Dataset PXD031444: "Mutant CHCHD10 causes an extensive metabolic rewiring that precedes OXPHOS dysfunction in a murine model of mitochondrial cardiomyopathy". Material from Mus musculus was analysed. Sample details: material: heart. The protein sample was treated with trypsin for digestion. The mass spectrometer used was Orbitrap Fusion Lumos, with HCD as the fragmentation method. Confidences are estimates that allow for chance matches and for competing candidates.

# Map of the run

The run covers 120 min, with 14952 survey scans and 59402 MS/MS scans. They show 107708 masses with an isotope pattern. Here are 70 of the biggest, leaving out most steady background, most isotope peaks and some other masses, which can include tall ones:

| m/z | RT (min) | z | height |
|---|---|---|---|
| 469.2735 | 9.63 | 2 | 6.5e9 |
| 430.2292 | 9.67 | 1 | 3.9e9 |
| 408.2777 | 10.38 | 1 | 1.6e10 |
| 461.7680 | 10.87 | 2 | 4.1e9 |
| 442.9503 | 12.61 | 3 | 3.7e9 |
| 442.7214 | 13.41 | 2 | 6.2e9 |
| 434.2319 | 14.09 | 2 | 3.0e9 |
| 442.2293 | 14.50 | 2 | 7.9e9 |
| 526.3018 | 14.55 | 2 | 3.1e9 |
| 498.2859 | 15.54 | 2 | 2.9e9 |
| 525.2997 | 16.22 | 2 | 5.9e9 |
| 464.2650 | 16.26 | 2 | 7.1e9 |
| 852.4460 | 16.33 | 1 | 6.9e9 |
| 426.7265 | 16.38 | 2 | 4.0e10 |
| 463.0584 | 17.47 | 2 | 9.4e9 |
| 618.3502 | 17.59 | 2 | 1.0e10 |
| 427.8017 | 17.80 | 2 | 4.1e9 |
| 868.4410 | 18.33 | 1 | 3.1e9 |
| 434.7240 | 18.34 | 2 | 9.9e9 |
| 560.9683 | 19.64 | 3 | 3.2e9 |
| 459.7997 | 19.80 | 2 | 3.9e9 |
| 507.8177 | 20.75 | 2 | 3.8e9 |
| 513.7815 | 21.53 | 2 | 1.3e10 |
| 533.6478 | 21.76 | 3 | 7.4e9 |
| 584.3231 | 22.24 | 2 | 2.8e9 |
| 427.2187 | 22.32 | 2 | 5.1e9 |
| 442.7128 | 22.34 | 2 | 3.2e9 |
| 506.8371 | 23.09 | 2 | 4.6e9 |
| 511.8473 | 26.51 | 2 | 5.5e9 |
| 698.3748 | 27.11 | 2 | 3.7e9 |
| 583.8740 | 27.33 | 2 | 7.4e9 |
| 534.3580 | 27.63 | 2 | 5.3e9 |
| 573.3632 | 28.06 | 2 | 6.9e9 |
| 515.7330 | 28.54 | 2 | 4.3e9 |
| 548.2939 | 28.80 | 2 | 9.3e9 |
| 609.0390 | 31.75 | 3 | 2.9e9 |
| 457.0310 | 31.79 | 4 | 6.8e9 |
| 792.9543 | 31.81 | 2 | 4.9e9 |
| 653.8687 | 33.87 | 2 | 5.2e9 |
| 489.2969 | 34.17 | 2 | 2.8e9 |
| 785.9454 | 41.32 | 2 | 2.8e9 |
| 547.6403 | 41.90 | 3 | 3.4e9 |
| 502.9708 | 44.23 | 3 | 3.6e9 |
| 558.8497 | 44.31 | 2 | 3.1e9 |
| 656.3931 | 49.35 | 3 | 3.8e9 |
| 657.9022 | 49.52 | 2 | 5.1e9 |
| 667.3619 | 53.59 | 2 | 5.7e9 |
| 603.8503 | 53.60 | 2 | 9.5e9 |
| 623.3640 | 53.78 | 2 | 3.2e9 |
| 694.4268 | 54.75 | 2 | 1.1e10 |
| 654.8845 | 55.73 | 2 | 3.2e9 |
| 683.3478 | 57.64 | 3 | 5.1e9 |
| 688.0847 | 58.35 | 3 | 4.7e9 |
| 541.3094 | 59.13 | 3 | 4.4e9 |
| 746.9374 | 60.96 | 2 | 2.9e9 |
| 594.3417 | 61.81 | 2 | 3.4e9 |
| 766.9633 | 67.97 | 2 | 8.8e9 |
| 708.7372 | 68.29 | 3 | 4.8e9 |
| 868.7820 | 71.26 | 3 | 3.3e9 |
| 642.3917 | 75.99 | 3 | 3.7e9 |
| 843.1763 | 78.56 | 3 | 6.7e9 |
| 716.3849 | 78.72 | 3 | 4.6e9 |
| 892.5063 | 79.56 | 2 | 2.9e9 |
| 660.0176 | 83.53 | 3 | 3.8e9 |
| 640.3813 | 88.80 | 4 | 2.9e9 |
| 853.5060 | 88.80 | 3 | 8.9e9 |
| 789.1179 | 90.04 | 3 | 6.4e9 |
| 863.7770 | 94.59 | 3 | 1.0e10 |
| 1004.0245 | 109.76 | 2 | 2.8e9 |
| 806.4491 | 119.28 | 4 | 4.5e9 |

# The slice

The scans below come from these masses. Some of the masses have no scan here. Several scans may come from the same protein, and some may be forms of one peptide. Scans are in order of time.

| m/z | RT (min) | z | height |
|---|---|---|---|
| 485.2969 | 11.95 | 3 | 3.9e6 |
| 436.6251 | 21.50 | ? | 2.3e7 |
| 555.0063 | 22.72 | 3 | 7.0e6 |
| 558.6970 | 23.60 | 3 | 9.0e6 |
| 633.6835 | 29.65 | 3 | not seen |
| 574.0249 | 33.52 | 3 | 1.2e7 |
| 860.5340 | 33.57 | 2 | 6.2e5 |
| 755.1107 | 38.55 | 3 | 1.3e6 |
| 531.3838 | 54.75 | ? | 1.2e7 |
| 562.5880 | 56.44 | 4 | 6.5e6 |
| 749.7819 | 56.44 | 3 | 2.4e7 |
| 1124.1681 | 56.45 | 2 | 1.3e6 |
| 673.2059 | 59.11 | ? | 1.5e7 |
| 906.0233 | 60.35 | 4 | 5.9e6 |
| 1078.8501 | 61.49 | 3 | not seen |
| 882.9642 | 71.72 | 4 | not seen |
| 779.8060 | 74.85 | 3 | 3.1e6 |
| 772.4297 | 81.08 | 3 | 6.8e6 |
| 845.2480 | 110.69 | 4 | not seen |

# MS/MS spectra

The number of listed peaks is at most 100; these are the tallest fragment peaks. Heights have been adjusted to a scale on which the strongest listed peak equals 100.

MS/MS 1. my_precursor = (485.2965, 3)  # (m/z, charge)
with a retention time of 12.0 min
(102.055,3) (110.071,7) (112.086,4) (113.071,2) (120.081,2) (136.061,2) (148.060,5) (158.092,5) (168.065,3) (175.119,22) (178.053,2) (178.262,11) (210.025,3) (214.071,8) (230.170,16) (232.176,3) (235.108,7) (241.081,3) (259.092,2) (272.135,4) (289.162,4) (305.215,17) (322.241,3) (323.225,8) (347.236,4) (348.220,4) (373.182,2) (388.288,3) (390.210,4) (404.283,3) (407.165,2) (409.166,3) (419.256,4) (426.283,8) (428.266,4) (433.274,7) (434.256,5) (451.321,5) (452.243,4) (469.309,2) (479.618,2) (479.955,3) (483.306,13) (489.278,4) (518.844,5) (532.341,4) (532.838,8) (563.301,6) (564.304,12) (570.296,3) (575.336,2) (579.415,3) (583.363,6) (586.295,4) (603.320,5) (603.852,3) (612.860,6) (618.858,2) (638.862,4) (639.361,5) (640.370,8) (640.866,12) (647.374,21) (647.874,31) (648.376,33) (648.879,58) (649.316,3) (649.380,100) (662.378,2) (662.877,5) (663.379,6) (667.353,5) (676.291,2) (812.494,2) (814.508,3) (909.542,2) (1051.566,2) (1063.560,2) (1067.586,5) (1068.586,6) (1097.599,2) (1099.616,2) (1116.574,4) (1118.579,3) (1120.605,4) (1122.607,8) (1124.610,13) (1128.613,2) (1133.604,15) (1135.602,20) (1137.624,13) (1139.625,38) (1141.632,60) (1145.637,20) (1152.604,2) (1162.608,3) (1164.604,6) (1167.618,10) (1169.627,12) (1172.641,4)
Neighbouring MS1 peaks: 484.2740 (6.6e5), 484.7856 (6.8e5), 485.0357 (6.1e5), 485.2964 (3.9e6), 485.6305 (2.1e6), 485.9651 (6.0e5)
Sequences that fit: {"(+304.21)-NK(+304.21)NVTNR": "90%"}
Peak identities:
- y1 +R, 175.119
- y2 +N, 289.162
- y3 +T, 390.210
- y4 +V, 489.278
- y5 +N, 603.320
- b1 +(+304.21)-N, 419.256
- b2++ +K(+304.21), 426.283
- b3++ +N, 483.306
- b4++ +V, 532.838
- b5++ +T, 583.363
- y1-NH3, 158.092
- y2-NH3, 272.135
- y3-NH3, 373.182
- y5-NH3, 586.295
- p-NH3+++, 479.618
- immonium R-NH3, 112.086
- cleaved tag, 305.215
- p-NH3+++ isotope, 479.955

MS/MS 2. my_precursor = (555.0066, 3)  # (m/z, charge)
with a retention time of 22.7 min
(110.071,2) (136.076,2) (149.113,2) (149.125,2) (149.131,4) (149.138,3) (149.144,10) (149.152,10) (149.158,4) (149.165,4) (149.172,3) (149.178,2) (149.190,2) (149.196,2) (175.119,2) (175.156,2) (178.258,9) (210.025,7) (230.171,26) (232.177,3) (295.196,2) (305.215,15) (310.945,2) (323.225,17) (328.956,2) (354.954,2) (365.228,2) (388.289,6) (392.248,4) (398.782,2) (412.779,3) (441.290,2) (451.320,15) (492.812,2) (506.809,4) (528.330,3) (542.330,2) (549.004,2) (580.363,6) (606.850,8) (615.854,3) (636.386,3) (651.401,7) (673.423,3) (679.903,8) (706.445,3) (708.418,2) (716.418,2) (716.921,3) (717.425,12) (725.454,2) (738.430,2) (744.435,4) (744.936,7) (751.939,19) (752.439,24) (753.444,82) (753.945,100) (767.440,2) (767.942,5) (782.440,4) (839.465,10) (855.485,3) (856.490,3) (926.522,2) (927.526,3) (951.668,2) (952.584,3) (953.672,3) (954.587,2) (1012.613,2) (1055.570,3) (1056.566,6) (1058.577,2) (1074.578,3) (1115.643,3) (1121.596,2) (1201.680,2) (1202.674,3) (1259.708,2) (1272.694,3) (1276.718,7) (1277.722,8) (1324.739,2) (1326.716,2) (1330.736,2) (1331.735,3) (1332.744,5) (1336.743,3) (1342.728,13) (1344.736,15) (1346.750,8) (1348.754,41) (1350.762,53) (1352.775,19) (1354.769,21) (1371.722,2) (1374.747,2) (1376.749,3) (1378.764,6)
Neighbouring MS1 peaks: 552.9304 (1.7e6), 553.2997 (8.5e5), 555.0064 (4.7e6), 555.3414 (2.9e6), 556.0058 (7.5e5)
Sequences that fit: {"(+304.21)-SK(+304.21)GMAEK(+304.21)": "90%"}
Peak identities:
- y1 +K(+304.21), 451.320
- y2 +E, 580.363
- y3 +A, 651.401
- y4 +M, 782.440
- y5 +G, 839.465
- y6++ +K(+304.21), 636.386
- b1 +(+304.21)-S, 392.248
- b2++ +K(+304.21), 412.779
- b3++ +G, 441.290
- b4 +M, 1012.613
- b4++, 506.809
- b5++ +A, 542.330
- b6++ +E, 606.850
- p-H2O+++, 549.004
- cleaved tag, 305.215

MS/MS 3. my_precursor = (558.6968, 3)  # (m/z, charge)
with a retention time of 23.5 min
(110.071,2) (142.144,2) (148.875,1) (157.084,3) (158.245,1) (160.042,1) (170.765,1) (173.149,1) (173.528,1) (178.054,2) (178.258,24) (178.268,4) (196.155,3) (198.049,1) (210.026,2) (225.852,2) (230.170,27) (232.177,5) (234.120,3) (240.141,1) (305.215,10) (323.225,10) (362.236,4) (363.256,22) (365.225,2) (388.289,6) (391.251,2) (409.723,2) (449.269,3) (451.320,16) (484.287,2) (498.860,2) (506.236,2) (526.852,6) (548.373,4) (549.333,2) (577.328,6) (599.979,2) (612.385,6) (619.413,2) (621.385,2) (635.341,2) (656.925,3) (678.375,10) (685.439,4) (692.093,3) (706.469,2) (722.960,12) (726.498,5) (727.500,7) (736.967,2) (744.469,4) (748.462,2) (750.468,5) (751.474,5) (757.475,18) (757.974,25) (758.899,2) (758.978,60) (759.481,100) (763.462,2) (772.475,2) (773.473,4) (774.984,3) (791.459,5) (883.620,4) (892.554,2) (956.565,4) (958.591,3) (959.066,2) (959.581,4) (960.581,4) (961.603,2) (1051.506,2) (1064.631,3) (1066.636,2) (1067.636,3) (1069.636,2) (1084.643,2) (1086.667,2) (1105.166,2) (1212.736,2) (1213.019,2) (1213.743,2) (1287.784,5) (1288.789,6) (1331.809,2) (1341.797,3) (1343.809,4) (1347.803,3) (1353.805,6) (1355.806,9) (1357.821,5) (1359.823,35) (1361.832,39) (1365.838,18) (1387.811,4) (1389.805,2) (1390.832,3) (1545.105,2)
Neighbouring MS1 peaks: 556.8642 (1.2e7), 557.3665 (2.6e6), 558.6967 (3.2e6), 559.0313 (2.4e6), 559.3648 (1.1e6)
Sequences that fit: {"(+304.21)-GSQTIK(+304.21)K(+304.21)": "90%"}
Peak identities:
- y1 +K(+304.21), 451.320
- y2 +K(+304.21), 883.620
- y3++ +I, 498.860
- y6++ +SQT, 656.925
- b1 +(+304.21)-G, 362.236
- b2 +S, 449.269
- b3 +Q, 577.328
- b4 +T, 678.375
- b5 +I, 791.459
- b6++ +K(+304.21), 612.385
- a3, 549.333
- a5, 763.462
- cleaved tag, 305.215

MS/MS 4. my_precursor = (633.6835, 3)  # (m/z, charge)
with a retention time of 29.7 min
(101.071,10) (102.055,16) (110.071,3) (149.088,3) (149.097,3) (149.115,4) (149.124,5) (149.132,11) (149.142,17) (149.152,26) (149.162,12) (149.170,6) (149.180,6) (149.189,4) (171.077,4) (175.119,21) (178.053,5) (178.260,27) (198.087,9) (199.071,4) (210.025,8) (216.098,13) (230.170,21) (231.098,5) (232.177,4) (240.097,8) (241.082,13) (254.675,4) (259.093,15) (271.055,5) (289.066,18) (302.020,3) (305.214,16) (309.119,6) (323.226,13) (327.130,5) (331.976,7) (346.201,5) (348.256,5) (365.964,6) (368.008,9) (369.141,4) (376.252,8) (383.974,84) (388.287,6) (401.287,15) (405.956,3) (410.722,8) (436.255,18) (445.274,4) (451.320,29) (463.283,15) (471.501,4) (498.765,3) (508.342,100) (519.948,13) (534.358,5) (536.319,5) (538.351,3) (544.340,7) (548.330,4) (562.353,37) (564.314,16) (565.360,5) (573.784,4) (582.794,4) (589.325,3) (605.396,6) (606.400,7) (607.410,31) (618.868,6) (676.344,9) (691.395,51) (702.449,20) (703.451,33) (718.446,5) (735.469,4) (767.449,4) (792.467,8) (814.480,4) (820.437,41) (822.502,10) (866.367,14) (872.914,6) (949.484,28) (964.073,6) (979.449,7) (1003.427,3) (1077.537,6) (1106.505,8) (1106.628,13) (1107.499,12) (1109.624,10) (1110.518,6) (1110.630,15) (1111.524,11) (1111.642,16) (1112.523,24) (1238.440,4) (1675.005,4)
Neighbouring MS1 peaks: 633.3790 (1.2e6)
Sequences that fit: {"(+304.21)-ASVEEEQSQVGK(+304.21)": "99%"}
Peak identities:
- y1 +K(+304.21), 451.320
- y2 +G, 508.342
- y2++, 254.675
- y3 +V, 607.410
- y4 +Q, 735.469
- y5 +S, 822.502
- b1 +(+304.21)-A, 376.252
- b2 +S, 463.283
- b3 +V, 562.353
- b4 +E, 691.395
- b5 +E, 820.437
- b6 +E, 949.484
- b7 +Q, 1077.537
- y4-NH3, 718.446
- b2-H2O, 445.274
- b3-H2O, 544.340
- a1, 348.256
- a3, 534.358
- immonium Q, 101.071
- immonium E, 102.055
- cleaved tag, 305.214

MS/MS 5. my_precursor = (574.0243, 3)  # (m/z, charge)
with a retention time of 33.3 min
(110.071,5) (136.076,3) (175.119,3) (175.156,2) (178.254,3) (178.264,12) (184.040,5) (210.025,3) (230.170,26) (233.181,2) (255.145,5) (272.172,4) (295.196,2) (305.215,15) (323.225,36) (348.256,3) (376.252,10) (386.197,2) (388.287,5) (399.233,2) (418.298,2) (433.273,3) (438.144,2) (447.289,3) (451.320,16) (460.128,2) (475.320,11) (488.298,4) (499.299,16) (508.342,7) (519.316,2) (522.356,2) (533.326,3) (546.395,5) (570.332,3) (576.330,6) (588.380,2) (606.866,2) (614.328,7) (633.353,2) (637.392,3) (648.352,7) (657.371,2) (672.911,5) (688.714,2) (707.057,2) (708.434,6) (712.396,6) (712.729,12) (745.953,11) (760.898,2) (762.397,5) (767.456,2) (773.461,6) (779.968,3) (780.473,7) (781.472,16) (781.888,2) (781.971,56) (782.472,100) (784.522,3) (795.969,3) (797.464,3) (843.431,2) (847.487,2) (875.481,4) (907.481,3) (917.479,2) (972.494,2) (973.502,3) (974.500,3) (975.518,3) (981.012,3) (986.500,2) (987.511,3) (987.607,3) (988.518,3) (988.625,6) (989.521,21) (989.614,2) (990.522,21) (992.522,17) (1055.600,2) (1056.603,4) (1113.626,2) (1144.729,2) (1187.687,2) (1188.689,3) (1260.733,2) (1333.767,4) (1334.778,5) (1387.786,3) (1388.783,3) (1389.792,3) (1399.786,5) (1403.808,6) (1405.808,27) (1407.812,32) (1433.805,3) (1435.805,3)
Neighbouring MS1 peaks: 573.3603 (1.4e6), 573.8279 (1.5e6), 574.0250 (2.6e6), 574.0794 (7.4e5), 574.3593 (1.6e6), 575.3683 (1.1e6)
Sequences that fit: {"(+304.21)-AAEGFK(+304.21)GK(+304.21)": "90%"}
Peak identities:
- y1 +K(+304.21), 451.320
- y2 +G, 508.342
- y5 +GFK(+304.21), 1144.729
- y6++ +E, 637.392
- y7++ +A, 672.911
- b1 +(+304.21)-A, 376.252
- b2 +A, 447.289
- b3 +E, 576.330
- b4 +G, 633.353
- b6++ +FK(+304.21), 606.866
- a1, 348.256
- cleaved tag, 305.215

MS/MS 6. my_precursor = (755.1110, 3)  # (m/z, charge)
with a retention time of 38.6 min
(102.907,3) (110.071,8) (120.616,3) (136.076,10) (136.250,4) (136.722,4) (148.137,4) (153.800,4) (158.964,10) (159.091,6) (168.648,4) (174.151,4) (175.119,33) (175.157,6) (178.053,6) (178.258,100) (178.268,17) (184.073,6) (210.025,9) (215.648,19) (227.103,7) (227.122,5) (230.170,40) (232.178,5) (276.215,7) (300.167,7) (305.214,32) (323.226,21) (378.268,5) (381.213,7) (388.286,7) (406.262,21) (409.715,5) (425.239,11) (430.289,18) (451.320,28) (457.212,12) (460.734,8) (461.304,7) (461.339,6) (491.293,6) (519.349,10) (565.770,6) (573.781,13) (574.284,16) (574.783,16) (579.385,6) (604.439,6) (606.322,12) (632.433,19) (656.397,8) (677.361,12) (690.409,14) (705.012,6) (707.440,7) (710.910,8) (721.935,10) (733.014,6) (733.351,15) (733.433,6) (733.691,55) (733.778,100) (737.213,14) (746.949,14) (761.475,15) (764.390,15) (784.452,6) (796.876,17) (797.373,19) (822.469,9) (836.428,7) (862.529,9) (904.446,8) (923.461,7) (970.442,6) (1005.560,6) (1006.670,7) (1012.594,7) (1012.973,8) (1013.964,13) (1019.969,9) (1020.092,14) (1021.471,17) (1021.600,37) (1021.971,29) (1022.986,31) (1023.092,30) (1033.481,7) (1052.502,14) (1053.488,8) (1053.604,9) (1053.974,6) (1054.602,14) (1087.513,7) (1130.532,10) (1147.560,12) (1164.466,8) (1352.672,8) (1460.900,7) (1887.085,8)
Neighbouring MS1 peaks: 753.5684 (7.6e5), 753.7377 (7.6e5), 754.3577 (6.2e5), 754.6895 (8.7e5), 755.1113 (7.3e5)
Sequences that fit: {"(+304.21)-TIIETM(+15.99)K(+304.21)DQQK(+304.21)": "90%"}
Peak identities:
- y1 +K(+304.21), 451.320
- y2 +Q, 579.385
- y3 +Q, 707.440
- y4 +D, 822.469
- b1 +(+304.21)-T, 406.262
- b2 +I, 519.349
- b3 +I, 632.433
- b4 +E, 761.475
- b5 +T, 862.529
- y3-NH3, 690.409
- a1, 378.268
- a3, 604.439
- p-CH4SO+++, 733.778
- cleaved tag, 305.214

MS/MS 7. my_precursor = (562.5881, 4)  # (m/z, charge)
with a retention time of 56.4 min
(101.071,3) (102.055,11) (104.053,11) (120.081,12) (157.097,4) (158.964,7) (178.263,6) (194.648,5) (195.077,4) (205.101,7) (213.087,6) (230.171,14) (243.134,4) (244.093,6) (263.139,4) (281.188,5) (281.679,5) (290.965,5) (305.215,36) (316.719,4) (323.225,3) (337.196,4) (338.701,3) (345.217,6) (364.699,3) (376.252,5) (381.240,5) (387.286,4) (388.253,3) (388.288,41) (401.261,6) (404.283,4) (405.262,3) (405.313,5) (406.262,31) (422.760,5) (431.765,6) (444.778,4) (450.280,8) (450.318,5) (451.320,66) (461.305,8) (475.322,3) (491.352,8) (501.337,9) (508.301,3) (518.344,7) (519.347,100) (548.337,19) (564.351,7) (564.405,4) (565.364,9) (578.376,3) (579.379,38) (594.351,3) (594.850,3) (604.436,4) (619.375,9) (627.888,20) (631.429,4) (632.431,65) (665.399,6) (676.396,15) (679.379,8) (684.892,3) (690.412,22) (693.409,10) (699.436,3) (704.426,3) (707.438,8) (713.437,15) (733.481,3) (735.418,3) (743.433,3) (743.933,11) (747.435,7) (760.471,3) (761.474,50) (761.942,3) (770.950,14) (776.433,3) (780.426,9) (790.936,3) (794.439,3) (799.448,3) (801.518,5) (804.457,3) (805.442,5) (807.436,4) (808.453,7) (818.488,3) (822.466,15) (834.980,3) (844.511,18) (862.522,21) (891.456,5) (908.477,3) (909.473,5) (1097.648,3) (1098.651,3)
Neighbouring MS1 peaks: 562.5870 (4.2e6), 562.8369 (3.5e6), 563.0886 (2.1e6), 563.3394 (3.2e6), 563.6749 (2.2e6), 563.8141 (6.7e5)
Against scan 6, this peptide measures about 15.99 Da lighter. Recurring here: that scan's b2, b3, b4, b5, y1, y2, y3 and y4.
Sequences that fit: {"(+304.21)-TIIETMK(+304.21)DQQK(+304.21)": "99%"}
Peak identities:
- y1 +K(+304.21), 451.320
- y2 +Q, 579.379
- y3 +Q, 707.438
- y4 +D, 822.466
- y5++ +K(+304.21), 627.888
- y6++ +M, 693.409
- y7++ +T, 743.933
- y8++ +E, 808.453
- b1 +(+304.21)-T, 406.262
- b2 +I, 519.347
- b3 +I, 632.431
- b4 +E, 761.474
- b5 +T, 862.522
- b7++ +MK(+304.21), 713.437
- b8++ +D, 770.950
- b9++ +Q, 834.980
- y2-NH3++, 281.679
- y3-NH3, 690.412
- y4-H2O, 804.457
- y4-NH3, 805.442
- y5-NH3++, 619.375
- y6-NH3++, 684.892
- y7-NH3++, 735.418
- y8-H2O++, 799.448
- b2-H2O, 501.337
- b5-H2O, 844.511
- b7-H2O++, 704.426
- b8-H2O++, 761.942
- a2, 491.352
- a3, 604.436
- a4, 733.481
- IE internal, 243.134
- DQ internal, 244.093
- K(+304.21)D internal, 548.337
- MK(+304.21) internal, 564.351
- TMK(+304.21) internal, 665.399
- K(+304.21)DQ internal, 676.396
- MK(+304.21)D internal, 679.379
- TMK(+304.21)D internal, 780.426
- ETMK(+304.21) internal, 794.439
- MK(+304.21)DQ internal, 807.436
- immonium Q, 101.071
- immonium E, 102.055
- immonium M, 104.053
- cleaved tag, 305.215

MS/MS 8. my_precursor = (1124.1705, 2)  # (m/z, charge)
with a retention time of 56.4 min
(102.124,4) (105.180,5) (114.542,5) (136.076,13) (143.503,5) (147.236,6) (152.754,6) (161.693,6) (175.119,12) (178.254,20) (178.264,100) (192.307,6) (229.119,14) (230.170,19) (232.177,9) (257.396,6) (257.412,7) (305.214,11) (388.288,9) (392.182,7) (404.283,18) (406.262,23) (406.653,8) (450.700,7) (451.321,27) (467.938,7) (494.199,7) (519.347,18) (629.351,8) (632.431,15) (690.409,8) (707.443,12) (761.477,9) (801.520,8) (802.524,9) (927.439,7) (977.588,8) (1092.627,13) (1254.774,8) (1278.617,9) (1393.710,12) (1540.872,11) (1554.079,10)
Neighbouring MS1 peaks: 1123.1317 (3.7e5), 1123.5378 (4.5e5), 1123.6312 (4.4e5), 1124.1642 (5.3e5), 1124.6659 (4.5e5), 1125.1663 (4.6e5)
Same neutral mass as scan 7, at another charge and at about the same time. Recurring here: that scan's b1, b2, b3, b4, y1 and y3.
Sequences that fit: {"(+304.21)-TIIETMK(+304.21)DQQK(+304.21)": "99%"}
Peak identities:
- y1 +K(+304.21), 451.321
- y3 +QQ, 707.443
- y5 +K(+304.21)D, 1254.774
- b1 +(+304.21)-T, 406.262
- b2 +I, 519.347
- b3 +I, 632.431
- b4 +E, 761.477
- b8, 1540.872
- y3-NH3, 690.409
- cleaved tag, 305.214

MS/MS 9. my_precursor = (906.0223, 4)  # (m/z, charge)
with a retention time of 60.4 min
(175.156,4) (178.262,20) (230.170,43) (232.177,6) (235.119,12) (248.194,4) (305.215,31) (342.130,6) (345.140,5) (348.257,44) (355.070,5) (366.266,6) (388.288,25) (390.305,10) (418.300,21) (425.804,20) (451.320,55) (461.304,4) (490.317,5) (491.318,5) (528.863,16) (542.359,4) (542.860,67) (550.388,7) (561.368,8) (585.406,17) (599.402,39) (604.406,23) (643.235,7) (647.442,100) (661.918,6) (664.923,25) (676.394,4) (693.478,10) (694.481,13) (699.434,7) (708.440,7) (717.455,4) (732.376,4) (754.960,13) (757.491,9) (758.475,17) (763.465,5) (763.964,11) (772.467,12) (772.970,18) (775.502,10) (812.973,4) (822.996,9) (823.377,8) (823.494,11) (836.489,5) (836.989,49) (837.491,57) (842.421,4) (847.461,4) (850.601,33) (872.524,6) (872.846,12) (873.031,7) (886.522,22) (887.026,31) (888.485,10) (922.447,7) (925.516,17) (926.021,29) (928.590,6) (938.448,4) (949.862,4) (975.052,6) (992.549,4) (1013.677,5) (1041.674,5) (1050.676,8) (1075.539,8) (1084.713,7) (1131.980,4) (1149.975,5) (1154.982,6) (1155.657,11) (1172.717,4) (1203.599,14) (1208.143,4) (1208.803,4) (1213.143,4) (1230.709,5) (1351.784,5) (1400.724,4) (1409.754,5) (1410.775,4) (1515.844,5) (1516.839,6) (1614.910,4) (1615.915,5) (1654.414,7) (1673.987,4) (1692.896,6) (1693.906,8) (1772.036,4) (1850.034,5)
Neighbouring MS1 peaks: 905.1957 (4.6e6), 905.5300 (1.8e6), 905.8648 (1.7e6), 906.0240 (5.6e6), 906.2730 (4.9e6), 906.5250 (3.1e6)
Sequences that fit: {"(+304.21)-IK(+304.21)PHLMSQEVPEDWDK(+304.21)QPVK(+304.21)": "99%"}
Peak identities:
- y1 +K(+304.21), 451.320
- y2 +V, 550.388
- y3 +P, 647.442
- y4 +Q, 775.502
- y5++ +K(+304.21), 604.406
- y6++ +D, 661.918
- y7++ +W, 754.960
- y10 +PED, 1850.034
- y10++, 925.516
- y11++ +V, 975.052
- b1 +(+304.21)-I, 418.300
- b2 +K(+304.21), 850.601
- b2++, 425.804
- b4 +PH, 1084.713
- b4++, 542.860
- b5++ +L, 599.402
- b6++ +M, 664.923
- b7++ +S, 708.440
- b8++ +Q, 772.467
- b9++ +E, 836.989
- b10 +V, 1772.036
- b10++, 886.522
- y4-H2O, 757.491
- y4-NH3, 758.475
- b7-H2O++, 699.434
- b8-H2O++, 763.465
- a1, 390.305
- PH internal, 235.119
- PED internal, 342.130
- SQE internal, 345.140
- K(+304.21)Q internal, 561.368
- PEDWD internal, 643.235
- DK(+304.21)Q internal, 676.394
- PEDWDK(+304.21) internal, 1075.539
- cleaved tag, 305.215
- b8++ isotope, 772.970
- b9++ isotope, 837.491
- b10++ isotope, 887.026
- y10++ isotope, 926.021

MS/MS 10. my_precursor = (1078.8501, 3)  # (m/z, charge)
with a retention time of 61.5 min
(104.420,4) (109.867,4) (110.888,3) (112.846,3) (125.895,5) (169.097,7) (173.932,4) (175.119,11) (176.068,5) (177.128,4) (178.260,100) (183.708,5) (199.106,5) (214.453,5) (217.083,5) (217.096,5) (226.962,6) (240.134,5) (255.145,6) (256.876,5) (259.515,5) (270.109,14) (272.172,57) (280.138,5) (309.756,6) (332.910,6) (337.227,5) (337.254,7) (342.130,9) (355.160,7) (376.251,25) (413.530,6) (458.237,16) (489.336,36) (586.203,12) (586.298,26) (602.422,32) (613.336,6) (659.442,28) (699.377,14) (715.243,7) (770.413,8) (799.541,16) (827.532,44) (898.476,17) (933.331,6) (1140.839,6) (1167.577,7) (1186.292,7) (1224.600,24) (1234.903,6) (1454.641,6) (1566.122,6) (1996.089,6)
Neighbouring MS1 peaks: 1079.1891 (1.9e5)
Sequences that fit: {"(+304.21)-ALLGPAPEDEDEPAADDGPGDQALGAGEPR": "99%"}
Peak identities:
- y1 +R, 175.119
- y2 +P, 272.172
- y4 +GE, 458.237
- y6 +GA, 586.298
- y7 +L, 699.377
- y8 +A, 770.413
- y9 +Q, 898.476
- y12 +PGD, 1167.577
- y13 +G, 1224.600
- y15 +DD, 1454.641
- b1 +(+304.21)-A, 376.251
- b2 +L, 489.336
- b3 +L, 602.422
- b4 +G, 659.442
- b6 +PA, 827.532
- y2-NH3, 255.145
- a6, 799.541
- PA internal, 169.097
- PAA internal, 240.134
- DGP internal, 270.109
- PED internal, 342.130
- PAAD internal, 355.160
- PEDED internal, 586.203
- PEDEDE internal, 715.243

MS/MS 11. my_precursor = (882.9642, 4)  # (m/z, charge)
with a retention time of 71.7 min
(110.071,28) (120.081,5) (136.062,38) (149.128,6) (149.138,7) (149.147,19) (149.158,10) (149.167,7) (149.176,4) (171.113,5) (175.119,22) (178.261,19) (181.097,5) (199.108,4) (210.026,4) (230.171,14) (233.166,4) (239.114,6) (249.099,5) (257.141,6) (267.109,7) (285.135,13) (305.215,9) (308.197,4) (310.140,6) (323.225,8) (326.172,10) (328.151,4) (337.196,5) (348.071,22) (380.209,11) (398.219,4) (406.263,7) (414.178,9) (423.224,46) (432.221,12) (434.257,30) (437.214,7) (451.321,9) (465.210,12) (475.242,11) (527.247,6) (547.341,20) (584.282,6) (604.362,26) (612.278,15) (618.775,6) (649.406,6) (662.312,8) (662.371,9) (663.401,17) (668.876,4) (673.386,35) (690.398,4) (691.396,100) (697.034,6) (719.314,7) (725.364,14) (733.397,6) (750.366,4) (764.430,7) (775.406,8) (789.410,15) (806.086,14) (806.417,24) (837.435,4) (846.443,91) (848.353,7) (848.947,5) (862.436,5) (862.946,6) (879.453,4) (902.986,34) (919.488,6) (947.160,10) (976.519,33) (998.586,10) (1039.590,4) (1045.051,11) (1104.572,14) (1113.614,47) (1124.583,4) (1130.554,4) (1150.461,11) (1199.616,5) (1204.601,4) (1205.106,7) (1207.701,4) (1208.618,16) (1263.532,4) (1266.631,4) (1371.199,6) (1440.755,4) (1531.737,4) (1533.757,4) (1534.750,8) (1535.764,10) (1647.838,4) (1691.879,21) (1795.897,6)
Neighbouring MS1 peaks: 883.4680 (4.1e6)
Sequences that fit: {"(+304.21)-EIGSPPLDPTEHFLPEEEK(+304.21)LTEQER": "99%"}
Peak identities:
- y1 +R, 175.119
- y3 +QE, 432.221
- y5 +TE, 662.312
- y7 +K(+304.21)L, 1207.701
- y8++ +E, 668.876
- y9++ +E, 733.397
- y11 +PE, 1691.879
- y11++, 846.443
- y12++ +L, 902.986
- y13++ +F, 976.519
- y14++ +H, 1045.051
- y14+++, 697.034
- y17++ +PTE, 1208.618
- y17+++, 806.086
- y20++ +PLD, 1371.199
- b1 +(+304.21)-E, 434.257
- b2 +I, 547.341
- b3 +G, 604.362
- b4 +S, 691.396
- b7 +PPL, 998.586
- b8 +D, 1113.614
- b11 +PTE, 1440.755
- b12++ +H, 789.410
- b13++ +F, 862.946
- b14++ +L, 919.488
- y11-H2O++, 837.435
- y17-H2O++, 1199.616
- b4-H2O, 673.386
- a1, 406.263
- a4, 663.401
- IG internal, 171.113
- PT-H2O internal, 181.097
- PT internal, 199.108
- EH-CO internal, 239.114
- EH-H2O internal, 249.099
- HF-CO internal, 257.141
- EH internal, 267.109
- HF internal, 285.135
- PPL internal, 308.197
- PTE-H2O internal, 310.140
- PLD internal, 326.172
- PTE internal, 328.151
- HFL internal, 398.219
- EHF internal, 414.178
- PPLD internal, 423.224
- PTEH internal, 465.210
- PTEHF internal, 612.278
- PTEHFL internal, 725.364
- immonium H, 110.071
- immonium F, 120.081
- cleaved tag, 305.215
- y17+++ isotope, 806.417

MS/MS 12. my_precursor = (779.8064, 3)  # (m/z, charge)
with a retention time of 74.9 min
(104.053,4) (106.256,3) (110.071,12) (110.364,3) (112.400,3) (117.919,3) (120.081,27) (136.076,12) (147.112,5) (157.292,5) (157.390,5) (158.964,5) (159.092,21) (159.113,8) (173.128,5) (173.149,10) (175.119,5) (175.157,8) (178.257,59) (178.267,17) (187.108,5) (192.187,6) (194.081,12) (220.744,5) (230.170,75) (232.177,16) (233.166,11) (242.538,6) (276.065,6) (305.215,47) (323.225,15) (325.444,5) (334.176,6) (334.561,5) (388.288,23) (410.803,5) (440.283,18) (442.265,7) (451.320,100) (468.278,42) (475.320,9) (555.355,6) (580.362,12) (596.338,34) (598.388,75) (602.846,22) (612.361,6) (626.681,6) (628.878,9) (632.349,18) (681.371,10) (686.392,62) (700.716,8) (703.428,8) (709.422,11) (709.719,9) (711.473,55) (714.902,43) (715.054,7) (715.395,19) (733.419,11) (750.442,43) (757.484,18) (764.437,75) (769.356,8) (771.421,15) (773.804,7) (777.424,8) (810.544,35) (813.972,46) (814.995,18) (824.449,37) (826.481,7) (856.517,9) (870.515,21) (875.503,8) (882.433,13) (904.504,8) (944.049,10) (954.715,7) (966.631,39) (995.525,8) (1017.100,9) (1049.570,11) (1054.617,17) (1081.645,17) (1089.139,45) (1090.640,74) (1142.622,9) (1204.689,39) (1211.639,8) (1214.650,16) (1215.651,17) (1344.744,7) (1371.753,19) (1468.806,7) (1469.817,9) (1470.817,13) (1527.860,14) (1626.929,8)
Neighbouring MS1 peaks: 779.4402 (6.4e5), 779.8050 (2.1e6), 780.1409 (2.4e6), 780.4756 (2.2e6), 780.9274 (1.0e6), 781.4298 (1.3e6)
Sequences that fit: {"(+304.21)-YQLDK(+304.21)DGVVLFK(+304.21)": "99%"}
Peak identities:
- y1 +K(+304.21), 451.320
- y2 +F, 598.388
- y3 +L, 711.473
- y4 +V, 810.544
- y6 +GV, 966.631
- y8++ +K(+304.21)D, 757.484
- y9++ +D, 814.995
- b1 +(+304.21)-Y, 468.278
- b2 +Q, 596.338
- b3 +L, 709.422
- b4 +D, 824.449
- b5++ +K(+304.21), 628.878
- b6++ +D, 686.392
- b7++ +G, 714.902
- b8 +V, 1527.860
- b8++, 764.437
- b9 +V, 1626.929
- b9++, 813.972
- b10++ +L, 870.515
- b11++ +F, 944.049
- a1, 440.283
- p-H2O+++, 773.804
- immonium F, 120.081
- immonium Y, 136.076
- cleaved tag, 305.215

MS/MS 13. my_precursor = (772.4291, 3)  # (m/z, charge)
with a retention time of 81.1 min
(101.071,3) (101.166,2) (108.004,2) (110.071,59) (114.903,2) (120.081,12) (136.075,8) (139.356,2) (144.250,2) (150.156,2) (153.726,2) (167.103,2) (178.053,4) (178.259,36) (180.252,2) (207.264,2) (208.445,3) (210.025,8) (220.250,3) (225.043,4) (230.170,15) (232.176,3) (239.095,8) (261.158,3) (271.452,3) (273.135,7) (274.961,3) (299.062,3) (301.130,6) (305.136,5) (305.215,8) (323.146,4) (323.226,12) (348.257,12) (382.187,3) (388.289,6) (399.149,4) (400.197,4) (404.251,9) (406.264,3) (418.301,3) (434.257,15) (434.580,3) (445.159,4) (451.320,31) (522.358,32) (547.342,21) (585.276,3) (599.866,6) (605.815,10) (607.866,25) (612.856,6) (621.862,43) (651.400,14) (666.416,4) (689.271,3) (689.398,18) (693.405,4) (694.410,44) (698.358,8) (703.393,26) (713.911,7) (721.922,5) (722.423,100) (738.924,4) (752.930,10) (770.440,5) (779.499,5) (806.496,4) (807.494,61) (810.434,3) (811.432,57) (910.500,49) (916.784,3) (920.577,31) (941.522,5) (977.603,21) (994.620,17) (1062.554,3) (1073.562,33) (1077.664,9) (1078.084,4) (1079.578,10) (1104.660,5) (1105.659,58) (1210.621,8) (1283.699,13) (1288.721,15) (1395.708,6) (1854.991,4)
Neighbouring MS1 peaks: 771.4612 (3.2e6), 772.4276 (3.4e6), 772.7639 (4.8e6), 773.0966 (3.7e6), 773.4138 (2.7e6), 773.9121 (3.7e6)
Sequences that fit: {"(+304.21)-ELFLLGQHYVC(+57.02)EAK(+304.21)": "99%"}
Peak identities:
- y1 +K(+304.21), 451.320
- y2 +A, 522.358
- y3 +E, 651.400
- y4 +C(+57.02), 811.432
- y5 +V, 910.500
- y6 +Y, 1073.562
- y7 +H, 1210.621
- y7++, 605.815
- y9 +GQ, 1395.708
- y9++, 698.358
- y13++, 941.522
- b1 +(+304.21)-E, 434.257
- b2 +L, 547.342
- b3 +F, 694.410
- b4 +L, 807.494
- b5 +L, 920.577
- b6 +G, 977.603
- b7 +Q, 1105.659
- b8++ +H, 621.862
- b9++ +Y, 703.393
- b10++ +V, 752.930
- b8-H2O++, 612.856
- a1, 406.264
- a3, 666.416
- a4, 779.499
- a7, 1077.664
- LF internal, 261.158
- HY-CO internal, 273.135
- HY internal, 301.130
- GQH internal, 323.146
- HYV internal, 400.197
- immonium Q, 101.071
- immonium H, 110.071
- immonium F, 120.081
- immonium Y, 136.075
- cleaved tag, 305.215

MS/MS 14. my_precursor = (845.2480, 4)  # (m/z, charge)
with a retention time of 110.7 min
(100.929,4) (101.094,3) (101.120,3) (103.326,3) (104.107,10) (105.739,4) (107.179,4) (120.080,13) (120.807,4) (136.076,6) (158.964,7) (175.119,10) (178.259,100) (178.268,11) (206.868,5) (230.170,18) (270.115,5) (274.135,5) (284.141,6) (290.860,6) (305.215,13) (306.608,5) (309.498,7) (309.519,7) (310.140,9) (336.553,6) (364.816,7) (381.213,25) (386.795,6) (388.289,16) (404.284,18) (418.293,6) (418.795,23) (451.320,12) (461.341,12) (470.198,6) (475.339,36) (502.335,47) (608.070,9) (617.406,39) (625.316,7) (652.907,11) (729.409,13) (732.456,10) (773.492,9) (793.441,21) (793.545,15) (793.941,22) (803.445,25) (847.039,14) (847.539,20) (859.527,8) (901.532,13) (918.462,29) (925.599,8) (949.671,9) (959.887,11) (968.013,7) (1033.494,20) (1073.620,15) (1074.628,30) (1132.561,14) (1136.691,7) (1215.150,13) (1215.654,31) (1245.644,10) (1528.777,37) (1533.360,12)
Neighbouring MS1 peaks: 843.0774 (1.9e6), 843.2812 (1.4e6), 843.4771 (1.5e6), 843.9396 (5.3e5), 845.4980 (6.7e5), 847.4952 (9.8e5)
Sequences that fit: {"(+304.21)-VK(+304.21)IPEELK(+304.21)PWLVDDWDLITR": "99%"}
Peak identities:
- y1 +R, 175.119
- y4 +LIT, 502.335
- y6 +WD, 803.445
- y7 +D, 918.462
- y8 +D, 1033.494
- y9 +V, 1132.561
- y10 +L, 1245.644
- y12 +PW, 1528.777
- y17++, 1215.150
- b1 +(+304.21)-V, 404.284
- b2++ +K(+304.21), 418.795
- b3 +I, 949.671
- b3++, 475.339
- b6++ +PEE, 652.907
- b8++ +LK(+304.21), 925.599
- b8+++, 617.406
- PEELK(+304.21) internal, 901.532
- cleaved tag, 305.215
- y17++ isotope, 1215.654

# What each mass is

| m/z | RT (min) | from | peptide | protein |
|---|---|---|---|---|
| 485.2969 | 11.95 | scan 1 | (+304.21)-NK(+304.21)NVTNR | Itgb1 |
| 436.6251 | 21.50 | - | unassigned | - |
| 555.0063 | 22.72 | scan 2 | (+304.21)-SK(+304.21)GMAEK(+304.21) | Itgb1 |
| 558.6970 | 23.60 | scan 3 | (+304.21)-GSQTIK(+304.21)K(+304.21) | Itgb1 |
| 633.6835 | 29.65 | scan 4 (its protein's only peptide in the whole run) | (+304.21)-ASVEEEQSQVGK(+304.21) | Gimap8 (rests on one peptide) |
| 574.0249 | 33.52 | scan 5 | (+304.21)-AAEGFK(+304.21)GK(+304.21) | P4hb |
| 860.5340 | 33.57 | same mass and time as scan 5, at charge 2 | (+304.21)-AAEGFK(+304.21)GK(+304.21) | P4hb |
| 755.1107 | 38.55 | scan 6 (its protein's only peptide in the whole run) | (+304.21)-TIIETM(+15.99)K(+304.21)DQQK(+304.21) | Sh3kbp1 (rests on one peptide) |
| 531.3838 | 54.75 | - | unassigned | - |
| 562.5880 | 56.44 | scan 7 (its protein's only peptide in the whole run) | (+304.21)-TIIETMK(+304.21)DQQK(+304.21) | Sh3kbp1 (rests on one peptide) |
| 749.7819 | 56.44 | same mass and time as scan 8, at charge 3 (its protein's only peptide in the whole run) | (+304.21)-TIIETMK(+304.21)DQQK(+304.21) | Sh3kbp1 (rests on one peptide) |
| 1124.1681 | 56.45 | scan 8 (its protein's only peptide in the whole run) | (+304.21)-TIIETMK(+304.21)DQQK(+304.21) | Sh3kbp1 (rests on one peptide) |
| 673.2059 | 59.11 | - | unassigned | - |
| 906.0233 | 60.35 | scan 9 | (+304.21)-IK(+304.21)PHLMSQEVPEDWDK(+304.21)QPVK(+304.21) | P4hb |
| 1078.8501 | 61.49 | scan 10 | (+304.21)-ALLGPAPEDEDEPAADDGPGDQALGAGEPR | Kifbp |
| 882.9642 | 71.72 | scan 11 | (+304.21)-EIGSPPLDPTEHFLPEEEK(+304.21)LTEQER | Kifbp |
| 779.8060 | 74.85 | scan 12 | (+304.21)-YQLDK(+304.21)DGVVLFK(+304.21) | P4hb |
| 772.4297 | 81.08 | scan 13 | (+304.21)-ELFLLGQHYVC(+57.02)EAK(+304.21) | Kifbp |
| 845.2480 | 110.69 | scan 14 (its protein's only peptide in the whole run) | (+304.21)-VK(+304.21)IPEELK(+304.21)PWLVDDWDLITR | Morf4l1 (rests on one peptide) |

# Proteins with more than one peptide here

- Scans 1, 2 and 3: 3 peptides of Integrin beta-1 (Itgb1, P09055). These scans cover residues 85-105 of its 798 residues.
- Scans 5, 9 and 12: 3 peptides of Protein disulfide-isomerase (P4hb, P09103). These scans cover residues 198-209, 280-287 and 353-372 of its 509 residues.
- Scans 10, 11 and 13: 3 peptides of KIF-binding protein (Kifbp, Q6ZPU9). These scans cover residues 48-77, 171-195 and 390-403 of its 617 residues.